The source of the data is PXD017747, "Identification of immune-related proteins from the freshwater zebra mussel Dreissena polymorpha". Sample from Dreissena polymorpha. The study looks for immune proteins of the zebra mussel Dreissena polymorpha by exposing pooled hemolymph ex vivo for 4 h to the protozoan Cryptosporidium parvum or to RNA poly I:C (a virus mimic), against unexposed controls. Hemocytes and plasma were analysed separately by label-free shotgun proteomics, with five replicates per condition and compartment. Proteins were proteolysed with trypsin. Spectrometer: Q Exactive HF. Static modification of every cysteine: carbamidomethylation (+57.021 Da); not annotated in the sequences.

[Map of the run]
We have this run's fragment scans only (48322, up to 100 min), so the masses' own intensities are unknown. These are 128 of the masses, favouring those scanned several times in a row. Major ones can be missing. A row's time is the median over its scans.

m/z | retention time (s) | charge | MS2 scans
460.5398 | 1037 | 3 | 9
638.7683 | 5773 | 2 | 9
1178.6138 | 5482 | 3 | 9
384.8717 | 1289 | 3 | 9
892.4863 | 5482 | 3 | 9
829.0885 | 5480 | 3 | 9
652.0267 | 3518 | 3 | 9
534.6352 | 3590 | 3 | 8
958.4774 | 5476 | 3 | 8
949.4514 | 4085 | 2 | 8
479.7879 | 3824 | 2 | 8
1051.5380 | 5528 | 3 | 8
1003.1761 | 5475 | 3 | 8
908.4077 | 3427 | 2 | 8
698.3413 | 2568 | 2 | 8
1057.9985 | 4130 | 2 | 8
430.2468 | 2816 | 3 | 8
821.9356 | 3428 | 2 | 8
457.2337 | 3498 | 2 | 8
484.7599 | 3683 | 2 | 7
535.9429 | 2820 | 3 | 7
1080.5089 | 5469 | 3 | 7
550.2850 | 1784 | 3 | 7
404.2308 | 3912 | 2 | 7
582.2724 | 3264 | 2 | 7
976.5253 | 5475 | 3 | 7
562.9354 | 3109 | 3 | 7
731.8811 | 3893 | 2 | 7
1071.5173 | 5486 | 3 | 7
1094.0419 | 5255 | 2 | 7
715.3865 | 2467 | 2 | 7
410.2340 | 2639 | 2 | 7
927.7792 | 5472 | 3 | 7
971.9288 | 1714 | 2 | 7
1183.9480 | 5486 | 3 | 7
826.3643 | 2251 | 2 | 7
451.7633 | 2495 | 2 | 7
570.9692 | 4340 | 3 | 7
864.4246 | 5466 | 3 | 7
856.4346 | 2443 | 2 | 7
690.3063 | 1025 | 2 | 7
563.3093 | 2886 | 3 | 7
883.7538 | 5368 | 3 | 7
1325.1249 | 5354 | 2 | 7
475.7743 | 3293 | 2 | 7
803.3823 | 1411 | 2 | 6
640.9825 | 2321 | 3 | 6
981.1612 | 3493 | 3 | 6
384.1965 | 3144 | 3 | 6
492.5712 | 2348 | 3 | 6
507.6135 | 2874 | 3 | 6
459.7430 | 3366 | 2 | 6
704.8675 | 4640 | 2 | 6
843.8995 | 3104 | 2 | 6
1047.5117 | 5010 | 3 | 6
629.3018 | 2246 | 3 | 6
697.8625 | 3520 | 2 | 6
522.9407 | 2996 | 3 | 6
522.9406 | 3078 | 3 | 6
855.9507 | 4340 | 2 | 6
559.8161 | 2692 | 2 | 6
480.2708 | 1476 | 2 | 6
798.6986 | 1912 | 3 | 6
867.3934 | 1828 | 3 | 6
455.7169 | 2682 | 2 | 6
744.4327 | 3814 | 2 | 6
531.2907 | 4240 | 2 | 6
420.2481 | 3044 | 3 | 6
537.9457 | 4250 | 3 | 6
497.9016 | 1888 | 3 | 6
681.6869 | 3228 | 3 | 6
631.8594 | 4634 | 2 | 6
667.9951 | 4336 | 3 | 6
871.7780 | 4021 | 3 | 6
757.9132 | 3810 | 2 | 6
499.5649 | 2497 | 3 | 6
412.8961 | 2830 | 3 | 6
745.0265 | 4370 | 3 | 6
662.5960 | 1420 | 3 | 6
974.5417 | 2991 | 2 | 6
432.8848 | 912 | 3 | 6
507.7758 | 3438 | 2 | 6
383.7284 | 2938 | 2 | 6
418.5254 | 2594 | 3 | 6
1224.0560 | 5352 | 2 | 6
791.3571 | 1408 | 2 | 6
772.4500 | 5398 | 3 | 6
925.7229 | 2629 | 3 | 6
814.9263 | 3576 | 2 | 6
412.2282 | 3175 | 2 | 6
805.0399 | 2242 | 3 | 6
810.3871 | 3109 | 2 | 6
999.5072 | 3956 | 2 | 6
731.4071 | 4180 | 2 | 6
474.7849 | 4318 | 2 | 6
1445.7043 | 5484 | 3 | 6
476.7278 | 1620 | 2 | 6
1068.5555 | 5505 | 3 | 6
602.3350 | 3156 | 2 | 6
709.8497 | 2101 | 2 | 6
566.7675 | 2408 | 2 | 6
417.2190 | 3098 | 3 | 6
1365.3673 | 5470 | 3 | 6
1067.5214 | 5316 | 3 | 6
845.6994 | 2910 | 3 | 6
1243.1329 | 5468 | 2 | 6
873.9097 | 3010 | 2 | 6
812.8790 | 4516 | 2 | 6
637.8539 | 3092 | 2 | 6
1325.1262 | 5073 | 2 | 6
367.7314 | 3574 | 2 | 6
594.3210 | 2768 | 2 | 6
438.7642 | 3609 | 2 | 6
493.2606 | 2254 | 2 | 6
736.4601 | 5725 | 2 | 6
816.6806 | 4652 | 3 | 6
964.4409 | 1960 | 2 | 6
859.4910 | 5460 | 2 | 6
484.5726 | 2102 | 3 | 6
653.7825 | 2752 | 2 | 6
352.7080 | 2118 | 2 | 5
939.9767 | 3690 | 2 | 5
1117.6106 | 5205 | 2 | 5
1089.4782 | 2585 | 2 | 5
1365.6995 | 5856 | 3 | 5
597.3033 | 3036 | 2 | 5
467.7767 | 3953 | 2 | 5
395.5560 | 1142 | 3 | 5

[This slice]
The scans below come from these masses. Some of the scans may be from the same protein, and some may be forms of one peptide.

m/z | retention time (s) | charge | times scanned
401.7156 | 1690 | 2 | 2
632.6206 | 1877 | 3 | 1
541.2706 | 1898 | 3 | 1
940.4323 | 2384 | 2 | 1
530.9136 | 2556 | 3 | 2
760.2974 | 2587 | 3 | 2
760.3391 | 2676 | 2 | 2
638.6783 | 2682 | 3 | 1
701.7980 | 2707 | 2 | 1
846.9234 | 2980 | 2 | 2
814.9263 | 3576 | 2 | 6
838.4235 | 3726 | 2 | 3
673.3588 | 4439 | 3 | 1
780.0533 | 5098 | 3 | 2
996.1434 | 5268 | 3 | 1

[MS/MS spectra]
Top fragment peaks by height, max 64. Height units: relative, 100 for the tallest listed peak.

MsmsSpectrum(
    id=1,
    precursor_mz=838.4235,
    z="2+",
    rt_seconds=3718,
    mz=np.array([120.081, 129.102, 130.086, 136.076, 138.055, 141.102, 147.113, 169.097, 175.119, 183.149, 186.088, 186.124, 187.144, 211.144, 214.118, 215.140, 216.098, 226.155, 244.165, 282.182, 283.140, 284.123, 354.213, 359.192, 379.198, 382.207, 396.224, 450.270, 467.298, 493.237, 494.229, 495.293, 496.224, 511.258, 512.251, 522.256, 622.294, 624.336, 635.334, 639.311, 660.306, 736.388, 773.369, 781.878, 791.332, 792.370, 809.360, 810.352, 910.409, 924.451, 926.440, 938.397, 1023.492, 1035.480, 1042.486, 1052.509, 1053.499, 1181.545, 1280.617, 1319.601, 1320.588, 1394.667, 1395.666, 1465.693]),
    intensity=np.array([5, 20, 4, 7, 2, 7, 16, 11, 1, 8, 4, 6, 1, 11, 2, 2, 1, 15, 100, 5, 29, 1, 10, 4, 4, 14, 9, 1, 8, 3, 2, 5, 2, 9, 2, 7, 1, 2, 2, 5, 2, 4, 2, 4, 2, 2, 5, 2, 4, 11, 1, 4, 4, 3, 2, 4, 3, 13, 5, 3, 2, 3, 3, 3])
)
Fragment matches: 244.165 -> y2; 283.140 -> internal PAN; 129.102 -> y1-H2O; 147.113 -> y1; 226.155 -> y2-H2O; 382.207 -> internal PANV; 1181.545 -> y10; 924.451 -> y8; 211.144 -> b2; 169.097 -> internal PA; 396.224 -> b4; 183.149 -> a2; 467.298 -> a5; 522.256 -> y4; 136.076 -> imm Y; 141.102 -> internal PA-CO; 186.124 -> internal NV-CO; 639.311 -> internal PANVEQ; 282.182 -> b3; 1280.617 -> y11; 495.293 -> b5; 1052.509 -> y9; 130.086 -> y1-NH3; 359.192 -> y3; 781.878 -> y14(2+); 736.388 -> y6; 186.088 -> internal AN; 1023.492 -> b10-H2O; 379.198 -> b4-NH3; 1035.480 -> y9-NH3; 1465.693 -> y13; 1395.666 -> y12 iso1; 1394.667 -> y12; 214.118 -> internal NV; 624.336 -> b6; 635.334 -> y5; 215.140 -> internal TI; 773.369 -> y14-NH3(2+); 187.144 -> internal TI-CO
Best candidate: IPANVEQGMTIYDPK
Confidence: near certain, 99%
Close rivals: nothing close
Protein: EGF-like domain-containing protein (DPMN_153807, A0A9D4J994)

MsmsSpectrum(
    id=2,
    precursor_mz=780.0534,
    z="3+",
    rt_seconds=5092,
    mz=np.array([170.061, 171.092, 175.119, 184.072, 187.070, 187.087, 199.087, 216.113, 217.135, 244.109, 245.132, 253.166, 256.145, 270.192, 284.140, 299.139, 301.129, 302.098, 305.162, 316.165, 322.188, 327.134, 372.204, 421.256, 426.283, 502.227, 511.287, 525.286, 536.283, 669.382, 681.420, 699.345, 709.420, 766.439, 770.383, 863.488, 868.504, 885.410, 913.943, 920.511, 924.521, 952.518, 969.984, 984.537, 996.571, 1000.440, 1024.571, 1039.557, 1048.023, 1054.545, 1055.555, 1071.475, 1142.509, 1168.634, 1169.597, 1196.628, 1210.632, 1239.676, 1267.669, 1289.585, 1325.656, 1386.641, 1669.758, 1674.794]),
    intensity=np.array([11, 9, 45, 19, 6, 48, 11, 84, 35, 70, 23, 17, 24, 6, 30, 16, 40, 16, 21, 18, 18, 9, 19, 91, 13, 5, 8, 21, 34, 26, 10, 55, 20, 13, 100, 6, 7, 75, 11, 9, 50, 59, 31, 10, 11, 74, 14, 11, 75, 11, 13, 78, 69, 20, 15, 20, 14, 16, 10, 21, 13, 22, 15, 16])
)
Fragment matches: 770.383 -> y6; 421.256 -> y3; 216.113 -> a2; 1071.475 -> y9; 885.410 -> y7; 1048.023 -> y18(2+); 1000.440 -> y8; 244.109 -> b2; 1142.509 -> y10; 952.518 -> b8; 699.345 -> y5; 924.521 -> a8; 175.119 -> y1; 301.129 -> b3; 536.283 -> y4; 969.984 -> y16(2+); 284.140 -> internal PW; 669.382 -> b6; 256.145 -> internal PW-CO; 1386.641 -> y12; 305.162 -> y2-NH3; 525.286 -> b9(2+); 1289.585 -> y11; 1196.628 -> b10; 316.165 -> internal PFA; 322.188 -> y2; 302.098 -> internal ADD; 1239.676 -> a11; 1669.758 -> y14; 426.283 -> internal GVIR; 766.439 -> b7; 1267.669 -> b11; 270.192 -> internal IR; 187.070 -> internal AD; 502.227 -> internal PFAAD
Best candidate: GWGVIRPWPFAADDAYDVFR
Confidence: likely, 75%
Close rivals: something unlisted, long shot, 25%

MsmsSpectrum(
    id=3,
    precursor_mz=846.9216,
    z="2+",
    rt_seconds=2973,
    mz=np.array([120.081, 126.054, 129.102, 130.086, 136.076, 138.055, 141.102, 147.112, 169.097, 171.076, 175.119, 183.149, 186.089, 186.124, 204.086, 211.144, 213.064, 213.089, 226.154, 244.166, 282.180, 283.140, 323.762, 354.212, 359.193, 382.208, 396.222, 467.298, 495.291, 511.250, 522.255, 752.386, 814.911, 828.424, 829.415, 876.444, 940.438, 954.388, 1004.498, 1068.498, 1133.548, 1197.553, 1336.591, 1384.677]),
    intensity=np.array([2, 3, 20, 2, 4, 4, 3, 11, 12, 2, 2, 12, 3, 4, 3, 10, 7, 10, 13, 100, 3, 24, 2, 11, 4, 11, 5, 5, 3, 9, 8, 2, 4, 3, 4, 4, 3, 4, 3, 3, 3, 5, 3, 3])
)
Fragment matches: 244.166 -> y2; 283.140 -> internal PAN; 129.102 -> y1-H2O; 226.154 -> y2-H2O; 183.149 -> a2; 169.097 -> internal PA; 382.208 -> internal PANV; 147.112 -> y1; 211.144 -> b2; 511.250 -> internal PANVE; 522.255 -> y4; 1197.553 -> y10; 396.222 -> b4; 467.298 -> a5; 136.076 -> imm Y; 876.444 -> y8-CH4SO; 359.193 -> y3; 940.438 -> y8; 495.291 -> b5; 282.180 -> b3; 1133.548 -> y10-CH4SO; 1384.677 -> b13-CH4SO; 1068.498 -> y9; 1004.498 -> y9-CH4SO; 186.089 -> internal AN; 141.102 -> internal PA-CO; 752.386 -> b7; 130.086 -> y1-NH3
Best candidate: IPANVEQGM(ox)TIYDPK via the M+1 peak
Confidence: near certain, 99%
Close rivals: nothing close
Protein: EGF-like domain-containing protein (DPMN_153807, A0A9D4J994)

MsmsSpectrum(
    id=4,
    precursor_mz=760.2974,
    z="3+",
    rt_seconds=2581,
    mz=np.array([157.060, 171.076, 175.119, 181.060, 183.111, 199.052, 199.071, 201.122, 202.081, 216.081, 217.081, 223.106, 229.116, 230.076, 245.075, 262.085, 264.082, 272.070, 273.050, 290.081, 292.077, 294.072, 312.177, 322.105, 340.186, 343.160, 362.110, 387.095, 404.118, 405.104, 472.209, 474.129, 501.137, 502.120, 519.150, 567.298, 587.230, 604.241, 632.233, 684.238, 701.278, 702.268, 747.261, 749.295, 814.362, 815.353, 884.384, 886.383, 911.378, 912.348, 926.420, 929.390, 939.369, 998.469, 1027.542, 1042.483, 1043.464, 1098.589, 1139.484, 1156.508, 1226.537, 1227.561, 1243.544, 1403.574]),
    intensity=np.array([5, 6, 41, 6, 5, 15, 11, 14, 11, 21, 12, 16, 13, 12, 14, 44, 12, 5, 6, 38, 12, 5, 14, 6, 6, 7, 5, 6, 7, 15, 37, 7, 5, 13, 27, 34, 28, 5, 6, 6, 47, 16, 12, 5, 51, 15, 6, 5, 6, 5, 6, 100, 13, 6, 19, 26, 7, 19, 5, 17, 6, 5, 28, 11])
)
Fragment matches: 929.390 -> y7; 814.362 -> y6; 701.278 -> y5; 262.085 -> a2; 175.119 -> y1; 290.081 -> b2; 472.209 -> y3; 1243.544 -> y10; 587.230 -> y4; 519.150 -> b4; 1042.483 -> y8; 1156.508 -> y9; 405.104 -> internal DEC; 245.075 -> internal DE; 312.177 -> y2; 201.122 -> internal DI-CO; 502.120 -> b4-NH3; 229.116 -> internal DI; 230.076 -> internal ND; 747.261 -> b6; 217.081 -> internal DE-CO; 1403.574 -> y11; 202.081 -> internal SN; 343.160 -> internal NDI; 404.118 -> b3; 387.095 -> b3-NH3; 632.233 -> b5; 911.378 -> y7-H2O; 604.241 -> a5; 501.137 -> b4-H2O; 362.110 -> internal CSN; 272.070 -> b2-H2O; 1139.484 -> y9-NH3
Best candidate: CENDIDECSNIDLNDCHR
Confidence: near certain, 99%
Close rivals: nothing close
Protein: EGF-like domain-containing protein (DPMN_153807, A0A9D4J994)

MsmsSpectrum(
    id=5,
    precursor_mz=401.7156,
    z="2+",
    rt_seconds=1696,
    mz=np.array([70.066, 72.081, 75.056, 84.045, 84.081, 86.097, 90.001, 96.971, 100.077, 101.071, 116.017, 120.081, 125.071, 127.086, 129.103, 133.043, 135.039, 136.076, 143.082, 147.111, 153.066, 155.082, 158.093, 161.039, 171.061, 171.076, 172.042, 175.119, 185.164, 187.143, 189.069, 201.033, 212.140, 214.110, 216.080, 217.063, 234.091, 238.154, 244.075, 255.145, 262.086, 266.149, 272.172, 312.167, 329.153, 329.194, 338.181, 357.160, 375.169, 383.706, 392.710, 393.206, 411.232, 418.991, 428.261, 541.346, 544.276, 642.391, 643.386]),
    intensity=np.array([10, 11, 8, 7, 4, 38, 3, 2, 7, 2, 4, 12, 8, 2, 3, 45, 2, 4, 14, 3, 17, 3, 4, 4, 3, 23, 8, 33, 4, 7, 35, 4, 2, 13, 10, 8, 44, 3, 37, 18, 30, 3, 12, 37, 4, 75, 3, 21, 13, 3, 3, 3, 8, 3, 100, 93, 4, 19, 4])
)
Fragment matches: 428.261 -> y4; 541.346 -> y5; 329.194 -> y3; 133.043 -> a1; 234.091 -> a2; 86.097 -> imm L/I; 312.167 -> y3-NH3; 244.075 -> b2-H2O; 175.119 -> y1; 262.086 -> b2; 357.160 -> b3-H2O; 642.391 -> y6; 255.145 -> y2-NH3; 375.169 -> b3; 272.172 -> y2; 72.081 -> imm V; 70.066 -> imm P; 411.232 -> y4-NH3; 158.093 -> y1-NH3; 393.206 -> precursor-NH3(2+); 155.082 -> internal GP; 392.710 -> precursor-H2O(2+); 127.086 -> internal GP-CO
Best candidate: CTLVGPR
Confidence: near certain, 99%
Close rivals: nothing close
Protein: Uncharacterized protein (DPMN_005315, A0A9D4MT08)

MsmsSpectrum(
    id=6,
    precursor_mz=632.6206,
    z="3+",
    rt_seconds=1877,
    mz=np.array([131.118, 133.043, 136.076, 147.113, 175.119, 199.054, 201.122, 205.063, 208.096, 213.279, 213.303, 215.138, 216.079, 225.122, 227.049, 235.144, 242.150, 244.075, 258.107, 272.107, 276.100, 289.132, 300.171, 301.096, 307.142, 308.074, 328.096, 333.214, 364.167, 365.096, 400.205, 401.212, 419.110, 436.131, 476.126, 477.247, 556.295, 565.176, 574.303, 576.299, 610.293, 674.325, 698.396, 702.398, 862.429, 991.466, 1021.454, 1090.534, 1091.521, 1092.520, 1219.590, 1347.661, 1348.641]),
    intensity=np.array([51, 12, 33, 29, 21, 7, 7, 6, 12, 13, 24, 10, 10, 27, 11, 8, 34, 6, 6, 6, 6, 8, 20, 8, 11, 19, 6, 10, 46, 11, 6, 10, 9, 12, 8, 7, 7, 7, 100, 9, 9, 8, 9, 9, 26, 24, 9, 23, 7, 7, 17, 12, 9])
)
Fragment matches: 574.303 -> y5; 364.167 -> y3; 242.150 -> b2; 147.113 -> y1; 225.122 -> b2-NH3; 862.429 -> y7; 991.466 -> y8; 1090.534 -> y9; 308.074 -> internal CM(ox); 1219.590 -> y10; 133.043 -> imm C(cam); 1347.661 -> y12; 436.131 -> internal QCM(ox); 307.142 -> y2; 365.096 -> internal CM(ox)G; 702.398 -> y6; 610.293 -> y10(2+); 289.132 -> y2-H2O; 674.325 -> y12(2+); 477.247 -> y4; 258.107 -> internal GAE; 276.100 -> internal M(ox)GA; 205.063 -> internal M(ox)G
Best candidate: LQCM(ox)GAEVECKPIGCK
Confidence: near certain, 99%
Close rivals: nothing close
Protein: EGF-like domain-containing protein (DPMN_153807, A0A9D4J994)

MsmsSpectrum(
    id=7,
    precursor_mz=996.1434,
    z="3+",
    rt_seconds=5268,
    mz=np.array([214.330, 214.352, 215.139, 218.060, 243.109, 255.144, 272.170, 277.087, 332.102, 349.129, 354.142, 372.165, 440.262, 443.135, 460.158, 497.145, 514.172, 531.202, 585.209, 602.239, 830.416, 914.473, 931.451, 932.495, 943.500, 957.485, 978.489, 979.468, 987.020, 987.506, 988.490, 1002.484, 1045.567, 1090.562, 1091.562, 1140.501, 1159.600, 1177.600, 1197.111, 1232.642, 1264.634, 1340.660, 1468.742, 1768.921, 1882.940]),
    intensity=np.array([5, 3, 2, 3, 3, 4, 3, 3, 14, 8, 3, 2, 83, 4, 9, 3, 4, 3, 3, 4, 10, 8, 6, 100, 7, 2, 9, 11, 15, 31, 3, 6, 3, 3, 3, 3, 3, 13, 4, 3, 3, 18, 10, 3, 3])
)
Fragment matches: 440.262 -> y4; 1340.660 -> y11; 332.102 -> b3; 1177.600 -> y10; 830.416 -> y7; 1468.742 -> y12; 460.158 -> b4; 943.500 -> y8; 514.172 -> b5-NH3; 443.135 -> b4-NH3; 255.144 -> y2-NH3; 602.239 -> b6; 1091.562 -> y9 iso1; 218.060 -> b2; 585.209 -> b6-NH3; 272.170 -> y2; 1159.600 -> y10-H2O; 531.202 -> b5; 1090.562 -> y9; 243.109 -> internal NQ; 1882.940 -> y16; 277.087 -> internal M(ox)E
Best candidate: CGNQAAIM(ox)ELDDALKYSFLQFDPAPR
Confidence: near certain, 99%
Close rivals: nothing close
Protein: Serine/threonine-protein phosphatase (DPMN_025473, A0A9D4LR63)

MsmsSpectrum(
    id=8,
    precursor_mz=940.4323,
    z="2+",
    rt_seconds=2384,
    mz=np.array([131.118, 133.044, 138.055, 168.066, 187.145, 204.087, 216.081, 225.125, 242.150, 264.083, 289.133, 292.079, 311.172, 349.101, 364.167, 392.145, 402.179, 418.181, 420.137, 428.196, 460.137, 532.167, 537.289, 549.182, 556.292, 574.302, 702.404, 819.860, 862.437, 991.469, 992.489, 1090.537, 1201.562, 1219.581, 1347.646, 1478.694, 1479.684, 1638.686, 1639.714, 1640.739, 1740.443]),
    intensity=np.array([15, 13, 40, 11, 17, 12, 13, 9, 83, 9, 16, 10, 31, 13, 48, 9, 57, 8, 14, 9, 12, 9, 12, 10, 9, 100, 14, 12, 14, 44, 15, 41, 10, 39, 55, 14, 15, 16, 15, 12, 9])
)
Compared with scan 6, this peptide measures about 15.99 Da lighter. Shared peaks include that scan's y3, y5, y6, y7, y8, y9, y10 and y12.
Fragment matches: 574.302 -> y5; 242.150 -> b2; 402.179 -> b3; 1347.646 -> y12; 364.167 -> y3; 991.469 -> y8; 1090.537 -> y9; 1219.581 -> y10; 289.133 -> y2-H2O; 1638.686 -> y14; 702.404 -> y6; 420.137 -> internal QCM; 1478.694 -> y13; 862.437 -> y7; 133.044 -> imm C(cam); 349.101 -> internal CMG; 819.860 -> y14(2+); 292.079 -> internal CM; 1201.562 -> y10-H2O; 428.196 -> internal PIGC; 264.083 -> internal CM-CO; 225.125 -> b2-NH3
Best candidate: LQCMGAEVECKPIGCK
Confidence: near certain, 99%
Close rivals: nothing close
Protein: EGF-like domain-containing protein (DPMN_153807, A0A9D4J994)

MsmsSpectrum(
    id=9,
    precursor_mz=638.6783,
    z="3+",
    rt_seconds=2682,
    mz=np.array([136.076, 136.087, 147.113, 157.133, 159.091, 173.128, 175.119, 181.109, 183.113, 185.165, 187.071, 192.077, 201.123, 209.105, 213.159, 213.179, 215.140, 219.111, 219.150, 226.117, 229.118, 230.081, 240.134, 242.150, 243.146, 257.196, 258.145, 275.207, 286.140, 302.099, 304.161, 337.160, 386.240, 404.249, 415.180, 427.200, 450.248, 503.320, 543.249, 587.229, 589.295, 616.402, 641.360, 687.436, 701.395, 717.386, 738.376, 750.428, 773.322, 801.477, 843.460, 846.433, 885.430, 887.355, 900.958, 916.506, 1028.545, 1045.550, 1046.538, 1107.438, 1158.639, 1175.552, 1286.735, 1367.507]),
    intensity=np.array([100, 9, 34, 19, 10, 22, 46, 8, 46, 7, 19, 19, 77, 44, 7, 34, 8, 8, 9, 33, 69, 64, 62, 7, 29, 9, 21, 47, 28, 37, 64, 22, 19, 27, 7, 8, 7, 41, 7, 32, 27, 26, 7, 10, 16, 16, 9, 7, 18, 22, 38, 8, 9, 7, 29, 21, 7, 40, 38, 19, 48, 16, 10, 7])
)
Fragment matches: 201.123 -> a2; 229.118 -> b2; 1158.639 -> y10; 275.207 -> y2; 503.320 -> y4; 1045.550 -> y9; 843.460 -> y15(2+); 302.099 -> internal DGE; 147.113 -> y1; 900.958 -> y16(2+); 286.140 -> b3; 404.249 -> y3; 616.402 -> y5; 801.477 -> y7; 916.506 -> y8; 258.145 -> a3; 386.240 -> y3-H2O; 687.436 -> y6; 1286.735 -> y11; 738.376 -> b7-H2O; 257.196 -> y2-H2O; 450.248 -> y8-NH3(2+); 1028.545 -> y9-NH3; 750.428 -> y13(2+); 415.180 -> b4
Best candidate: LDGEVNKLEDNALVEKK
Confidence: likely, 75%
Close rivals: something unlisted, long shot, 25%

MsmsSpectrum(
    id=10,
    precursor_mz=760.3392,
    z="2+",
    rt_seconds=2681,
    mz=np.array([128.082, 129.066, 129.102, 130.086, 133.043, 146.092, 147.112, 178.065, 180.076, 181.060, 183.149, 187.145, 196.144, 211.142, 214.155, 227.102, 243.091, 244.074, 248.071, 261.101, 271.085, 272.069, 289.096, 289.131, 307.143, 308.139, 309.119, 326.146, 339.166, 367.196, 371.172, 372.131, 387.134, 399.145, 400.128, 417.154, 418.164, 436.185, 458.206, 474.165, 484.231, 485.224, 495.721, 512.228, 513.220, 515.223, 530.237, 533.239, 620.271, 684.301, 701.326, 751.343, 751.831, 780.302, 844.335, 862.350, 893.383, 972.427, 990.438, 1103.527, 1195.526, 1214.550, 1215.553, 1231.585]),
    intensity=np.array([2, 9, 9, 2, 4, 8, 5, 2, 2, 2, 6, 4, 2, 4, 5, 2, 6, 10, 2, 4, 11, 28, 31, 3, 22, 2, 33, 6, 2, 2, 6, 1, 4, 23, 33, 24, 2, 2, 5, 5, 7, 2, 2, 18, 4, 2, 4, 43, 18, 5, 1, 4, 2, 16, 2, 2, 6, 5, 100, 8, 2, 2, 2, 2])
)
Fragment matches: nothing assigned
Best candidate: not identified

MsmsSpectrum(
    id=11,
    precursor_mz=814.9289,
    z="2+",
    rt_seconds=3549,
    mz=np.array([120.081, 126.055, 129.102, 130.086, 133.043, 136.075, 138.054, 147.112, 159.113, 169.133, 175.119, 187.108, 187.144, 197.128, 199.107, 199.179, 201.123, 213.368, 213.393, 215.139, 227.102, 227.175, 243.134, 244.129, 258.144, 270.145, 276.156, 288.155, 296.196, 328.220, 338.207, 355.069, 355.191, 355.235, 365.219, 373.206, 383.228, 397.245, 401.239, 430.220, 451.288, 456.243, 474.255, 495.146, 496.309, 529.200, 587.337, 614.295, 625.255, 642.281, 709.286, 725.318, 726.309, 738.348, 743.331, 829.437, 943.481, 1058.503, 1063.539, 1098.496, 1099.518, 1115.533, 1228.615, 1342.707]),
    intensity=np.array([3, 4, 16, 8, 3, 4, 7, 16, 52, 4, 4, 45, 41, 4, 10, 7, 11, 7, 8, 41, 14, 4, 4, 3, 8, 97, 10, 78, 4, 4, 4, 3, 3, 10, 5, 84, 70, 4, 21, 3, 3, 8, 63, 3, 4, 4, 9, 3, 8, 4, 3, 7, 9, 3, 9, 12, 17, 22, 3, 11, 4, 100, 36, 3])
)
Fragment matches: 1115.533 -> y10; 270.145 -> b3-H2O; 373.206 -> y3; 288.155 -> b3; 383.228 -> b4-H2O; 474.255 -> y4; 159.113 -> a2; 187.108 -> b2; 215.139 -> internal TL; 187.144 -> internal TL-CO; 1228.615 -> y11; 1058.503 -> y9; 401.239 -> b4; 943.481 -> y8; 147.112 -> y1; 129.102 -> y1-H2O; 227.102 -> internal PE; 829.437 -> y7; 1098.496 -> y10-NH3; 201.123 -> internal VT; 276.156 -> y2; 199.107 -> internal TP; 587.337 -> y5; 258.144 -> y2-H2O; 456.243 -> y4-H2O; 130.086 -> y1-NH3; 199.179 -> internal LL-CO; 197.128 -> internal TL-H2O; 496.309 -> b5-H2O; 227.175 -> internal LL; 328.220 -> internal TLL; 355.191 -> y3-H2O
Best candidate: SVTLLGDNNQITPEK
Confidence: likely, 75%
Close rivals: something unlisted, long shot, 25%

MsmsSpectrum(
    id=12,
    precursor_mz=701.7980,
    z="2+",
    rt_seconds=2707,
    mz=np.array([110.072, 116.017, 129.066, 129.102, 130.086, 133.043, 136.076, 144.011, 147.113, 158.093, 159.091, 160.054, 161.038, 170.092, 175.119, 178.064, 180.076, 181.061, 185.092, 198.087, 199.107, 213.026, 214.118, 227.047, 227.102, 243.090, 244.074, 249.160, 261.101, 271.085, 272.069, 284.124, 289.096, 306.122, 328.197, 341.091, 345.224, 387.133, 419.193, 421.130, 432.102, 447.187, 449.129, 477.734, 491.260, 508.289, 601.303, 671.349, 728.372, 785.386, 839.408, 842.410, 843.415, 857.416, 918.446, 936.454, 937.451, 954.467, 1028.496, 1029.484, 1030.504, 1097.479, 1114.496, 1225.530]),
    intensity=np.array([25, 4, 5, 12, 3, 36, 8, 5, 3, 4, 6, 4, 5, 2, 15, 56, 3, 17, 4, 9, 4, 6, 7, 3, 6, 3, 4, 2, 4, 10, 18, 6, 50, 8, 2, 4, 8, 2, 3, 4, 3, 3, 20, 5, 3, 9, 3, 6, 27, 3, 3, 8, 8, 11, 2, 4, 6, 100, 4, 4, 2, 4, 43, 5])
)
Fragment matches: 954.467 -> y8; 289.096 -> b2; 1114.496 -> y9; 133.043 -> a1; 728.372 -> y6; 449.129 -> b3; 272.069 -> b2-NH3; 175.119 -> y1; 857.416 -> y7; 271.085 -> b2-H2O; 508.289 -> y4; 136.076 -> imm Y; 345.224 -> y3; 227.102 -> internal PE; 671.349 -> y5; 284.124 -> internal PEG; 477.734 -> y8(2+); 1225.530 -> y10-NH3; 421.130 -> a3; 158.093 -> y1-NH3; 1097.479 -> y9-NH3; 936.454 -> y8-H2O; 199.107 -> internal PE-CO; 261.101 -> a2; 432.102 -> b3-NH3; 491.260 -> y4-NH3; 447.187 -> internal PEGY; 839.408 -> y7-H2O; 387.133 -> internal CPE; 328.197 -> y3-NH3
Best candidate: CQCPEGYYGLR
Confidence: near certain, 99%
Close rivals: nothing close
Protein: EGF-like domain-containing protein (DPMN_153807, A0A9D4J994)

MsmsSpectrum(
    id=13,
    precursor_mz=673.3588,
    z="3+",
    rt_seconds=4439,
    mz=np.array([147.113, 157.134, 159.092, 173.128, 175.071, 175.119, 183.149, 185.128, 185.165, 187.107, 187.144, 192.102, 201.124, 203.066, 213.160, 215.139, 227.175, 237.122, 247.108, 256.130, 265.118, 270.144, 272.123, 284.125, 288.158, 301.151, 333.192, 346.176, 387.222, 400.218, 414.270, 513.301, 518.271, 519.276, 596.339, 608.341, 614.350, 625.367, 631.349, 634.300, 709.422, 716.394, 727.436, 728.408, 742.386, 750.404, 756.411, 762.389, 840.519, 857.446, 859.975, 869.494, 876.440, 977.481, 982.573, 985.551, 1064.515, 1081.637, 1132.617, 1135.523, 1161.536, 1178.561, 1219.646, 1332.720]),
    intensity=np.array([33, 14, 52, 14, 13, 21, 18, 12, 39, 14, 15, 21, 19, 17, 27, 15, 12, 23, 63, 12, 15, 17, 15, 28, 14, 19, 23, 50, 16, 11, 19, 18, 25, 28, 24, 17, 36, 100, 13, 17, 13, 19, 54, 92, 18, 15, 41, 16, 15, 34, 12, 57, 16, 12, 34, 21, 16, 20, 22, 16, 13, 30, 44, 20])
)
Fragment matches: 727.436 -> b7; 159.092 -> imm W; 614.350 -> b6; 147.113 -> y1; 1178.561 -> y9; 284.125 -> b3-NH3; 519.276 -> y3; 596.339 -> b6-H2O; 333.192 -> y2; 192.102 -> b4-NH3(2+); 301.151 -> b3; 513.301 -> b5; 634.300 -> y4; 1064.515 -> y8; 762.389 -> y5; 876.440 -> y6; 272.123 -> internal GDV; 750.404 -> b14(2+); 840.519 -> b8; 709.422 -> b7-H2O; 1161.536 -> y9-NH3; 977.481 -> y7; 400.218 -> b4
Best candidate: KGDVLTLLNSTNKDWWK
Confidence: near certain, 99%
Close rivals: nothing close
Protein: SH3 domain-containing protein (DPMN_194384, A0A9D3XYY4)

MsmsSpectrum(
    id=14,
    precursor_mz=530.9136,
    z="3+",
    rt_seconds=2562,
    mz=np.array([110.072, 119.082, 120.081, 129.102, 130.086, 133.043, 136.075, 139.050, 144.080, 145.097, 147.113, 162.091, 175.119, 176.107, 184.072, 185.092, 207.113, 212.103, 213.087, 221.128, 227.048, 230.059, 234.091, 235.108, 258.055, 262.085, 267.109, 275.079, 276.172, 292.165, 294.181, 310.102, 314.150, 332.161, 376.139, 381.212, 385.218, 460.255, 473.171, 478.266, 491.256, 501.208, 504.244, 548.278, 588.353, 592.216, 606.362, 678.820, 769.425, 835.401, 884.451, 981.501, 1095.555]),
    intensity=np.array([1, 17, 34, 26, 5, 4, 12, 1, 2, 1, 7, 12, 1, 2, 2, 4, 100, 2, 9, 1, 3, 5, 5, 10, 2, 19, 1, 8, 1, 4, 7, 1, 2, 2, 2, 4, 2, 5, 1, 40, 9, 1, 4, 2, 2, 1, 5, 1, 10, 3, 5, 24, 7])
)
Fragment matches: 207.113 -> a2; 478.266 -> y4; 120.081 -> imm F; 129.102 -> y1-H2O; 981.501 -> y8; 262.085 -> internal TC; 136.075 -> imm Y; 235.108 -> b2; 769.425 -> y6; 491.256 -> y8(2+); 213.087 -> internal PD; 275.079 -> internal CN; 294.181 -> y2; 147.113 -> y1; 1095.555 -> y9; 884.451 -> y7; 460.255 -> y4-H2O; 234.091 -> internal TC-CO; 606.362 -> y5; 130.086 -> y1-NH3; 185.092 -> internal P(ox)A; 292.165 -> internal YK; 133.043 -> imm C(cam); 504.244 -> internal PDYK; 212.103 -> internal NP; 332.161 -> internal P(ox)AF; 385.218 -> y6(2+); 548.278 -> y9(2+); 276.172 -> y2-H2O; 592.216 -> b5-H2O; 678.820 -> y11(2+)
Best candidate: SFTCNPDYKP(ox)AFK
Confidence: likely, 65%
Close rivals: something unlisted, long shot, 35%
Protein: EGF-like domain-containing protein (DPMN_153807, A0A9D4J994), if the peptide is right

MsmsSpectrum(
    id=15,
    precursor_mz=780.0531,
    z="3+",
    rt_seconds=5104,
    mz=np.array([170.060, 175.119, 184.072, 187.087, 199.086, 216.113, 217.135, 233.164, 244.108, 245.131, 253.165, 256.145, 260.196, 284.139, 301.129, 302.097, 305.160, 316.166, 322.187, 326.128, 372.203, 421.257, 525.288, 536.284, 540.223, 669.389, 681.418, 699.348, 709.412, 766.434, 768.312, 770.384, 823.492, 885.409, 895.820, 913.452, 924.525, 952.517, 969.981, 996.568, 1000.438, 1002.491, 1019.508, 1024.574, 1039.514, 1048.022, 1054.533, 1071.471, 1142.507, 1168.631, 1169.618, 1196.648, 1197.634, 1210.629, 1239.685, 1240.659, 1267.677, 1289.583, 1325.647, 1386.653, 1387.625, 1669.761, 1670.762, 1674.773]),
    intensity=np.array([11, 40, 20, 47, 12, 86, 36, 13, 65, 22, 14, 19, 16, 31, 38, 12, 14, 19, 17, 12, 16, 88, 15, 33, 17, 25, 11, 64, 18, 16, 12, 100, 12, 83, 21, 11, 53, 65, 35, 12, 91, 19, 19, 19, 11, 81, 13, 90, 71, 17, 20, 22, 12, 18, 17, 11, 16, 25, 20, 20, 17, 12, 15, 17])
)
Fragment matches: 770.384 -> y6; 1000.438 -> y8; 1071.471 -> y9; 421.257 -> y3; 216.113 -> a2; 885.409 -> y7; 1048.022 -> y18(2+); 1142.507 -> y10; 244.108 -> b2; 952.517 -> b8; 699.348 -> y5; 924.525 -> a8; 175.119 -> y1; 301.129 -> b3; 217.135 -> internal PF-CO; 969.981 -> y16(2+); 536.284 -> y4; 284.139 -> internal PW; 1289.583 -> y11; 669.389 -> b6; 1196.648 -> b10; 245.131 -> internal PF; 256.145 -> internal PW-CO; 316.166 -> internal PFA; 1019.508 -> y17(2+); 322.187 -> y2; 1239.685 -> a11; 1267.677 -> b11; 766.434 -> b7; 525.288 -> b9(2+); 1670.762 -> y14 iso1; 305.160 -> y2-NH3; 1669.761 -> y14; 302.097 -> internal ADD; 1039.514 -> y18-NH3(2+)
Best candidate: GWGVIRPWPFAADDAYDVFR
Confidence: likely, 75%
Close rivals: something unlisted, long shot, 25%

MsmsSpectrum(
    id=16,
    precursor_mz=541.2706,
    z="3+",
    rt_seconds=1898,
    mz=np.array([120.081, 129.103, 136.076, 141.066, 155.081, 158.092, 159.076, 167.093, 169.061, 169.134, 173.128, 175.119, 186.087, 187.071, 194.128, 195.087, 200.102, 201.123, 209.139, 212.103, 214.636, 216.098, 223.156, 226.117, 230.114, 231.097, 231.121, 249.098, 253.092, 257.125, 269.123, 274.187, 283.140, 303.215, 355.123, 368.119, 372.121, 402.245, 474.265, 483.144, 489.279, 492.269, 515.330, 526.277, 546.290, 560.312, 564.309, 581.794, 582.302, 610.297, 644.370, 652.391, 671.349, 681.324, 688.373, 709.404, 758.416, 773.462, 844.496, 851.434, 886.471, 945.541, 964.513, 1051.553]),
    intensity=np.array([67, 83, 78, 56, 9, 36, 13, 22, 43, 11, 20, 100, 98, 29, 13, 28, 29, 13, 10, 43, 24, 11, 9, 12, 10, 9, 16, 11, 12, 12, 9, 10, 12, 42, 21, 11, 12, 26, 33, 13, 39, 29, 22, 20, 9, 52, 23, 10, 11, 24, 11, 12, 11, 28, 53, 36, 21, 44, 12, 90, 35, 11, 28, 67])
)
Fragment matches: 175.119 -> y1; 186.087 -> b2; 851.434 -> y7; 136.076 -> imm Y; 1051.553 -> y9; 688.373 -> y6; 560.312 -> y5; 169.061 -> b2-NH3; 303.215 -> y2; 489.279 -> y4; 158.092 -> a2; 200.102 -> internal AQ; 187.071 -> internal AD; 964.513 -> y8; 355.123 -> b4-NH3; 526.277 -> y9(2+); 173.128 -> internal SL-CO; 201.123 -> internal SL; 159.076 -> internal AD-CO; 257.125 -> b3; 216.098 -> internal QS; 671.349 -> y6-NH3; 581.794 -> y10-NH3(2+)
Best candidate: ANADAQSLYQAGEKR
Confidence: near certain, 99%
Close rivals: nothing close
Protein: Annexin (DPMN_025094, A0A9D4LQG7)

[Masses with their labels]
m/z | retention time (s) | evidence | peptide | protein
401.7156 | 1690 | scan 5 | CTLVGPR | Uncharacterized protein (A0A9D4MT08)
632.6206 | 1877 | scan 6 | LQCM(ox)GAEVECKPIGCK | EGF-like domain-containing protein (A0A9D4J994)
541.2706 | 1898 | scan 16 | ANADAQSLYQAGEKR | Annexin (A0A9D4LQG7)
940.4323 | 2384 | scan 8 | LQCMGAEVECKPIGCK | EGF-like domain-containing protein (A0A9D4J994)
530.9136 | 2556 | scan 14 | SFTCNPDYKP(ox)AFK (uncertain) | EGF-like domain-containing protein (A0A9D4J994), if the peptide is right
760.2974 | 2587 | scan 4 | CENDIDECSNIDLNDCHR | EGF-like domain-containing protein (A0A9D4J994)
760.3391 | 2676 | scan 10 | no label | -
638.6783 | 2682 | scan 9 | LDGEVNKLEDNALVEKK (uncertain) | -
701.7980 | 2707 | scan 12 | CQCPEGYYGLR | EGF-like domain-containing protein (A0A9D4J994)
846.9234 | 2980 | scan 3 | IPANVEQGM(ox)TIYDPK via the M+1 peak | EGF-like domain-containing protein (A0A9D4J994)
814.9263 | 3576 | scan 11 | SVTLLGDNNQITPEK (uncertain) | -
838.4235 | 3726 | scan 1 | IPANVEQGMTIYDPK | EGF-like domain-containing protein (A0A9D4J994)
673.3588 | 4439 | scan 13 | KGDVLTLLNSTNKDWWK | SH3 domain-containing protein (A0A9D3XYY4)
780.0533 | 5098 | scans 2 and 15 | GWGVIRPWPFAADDAYDVFR (uncertain) | -
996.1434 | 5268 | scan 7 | CGNQAAIM(ox)ELDDALKYSFLQFDPAPR | Serine/threonine-protein phosphatase (A0A9D4LR63)

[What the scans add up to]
- Scans 1, 3, 4, 6, 8 and 12: 4 peptides of EGF-like domain-containing protein (DPMN_153807, A0A9D4J994). These scans cover residues 107-117, 265-295 and 427-444 of its 525 residues. Scan 14 may belong here too.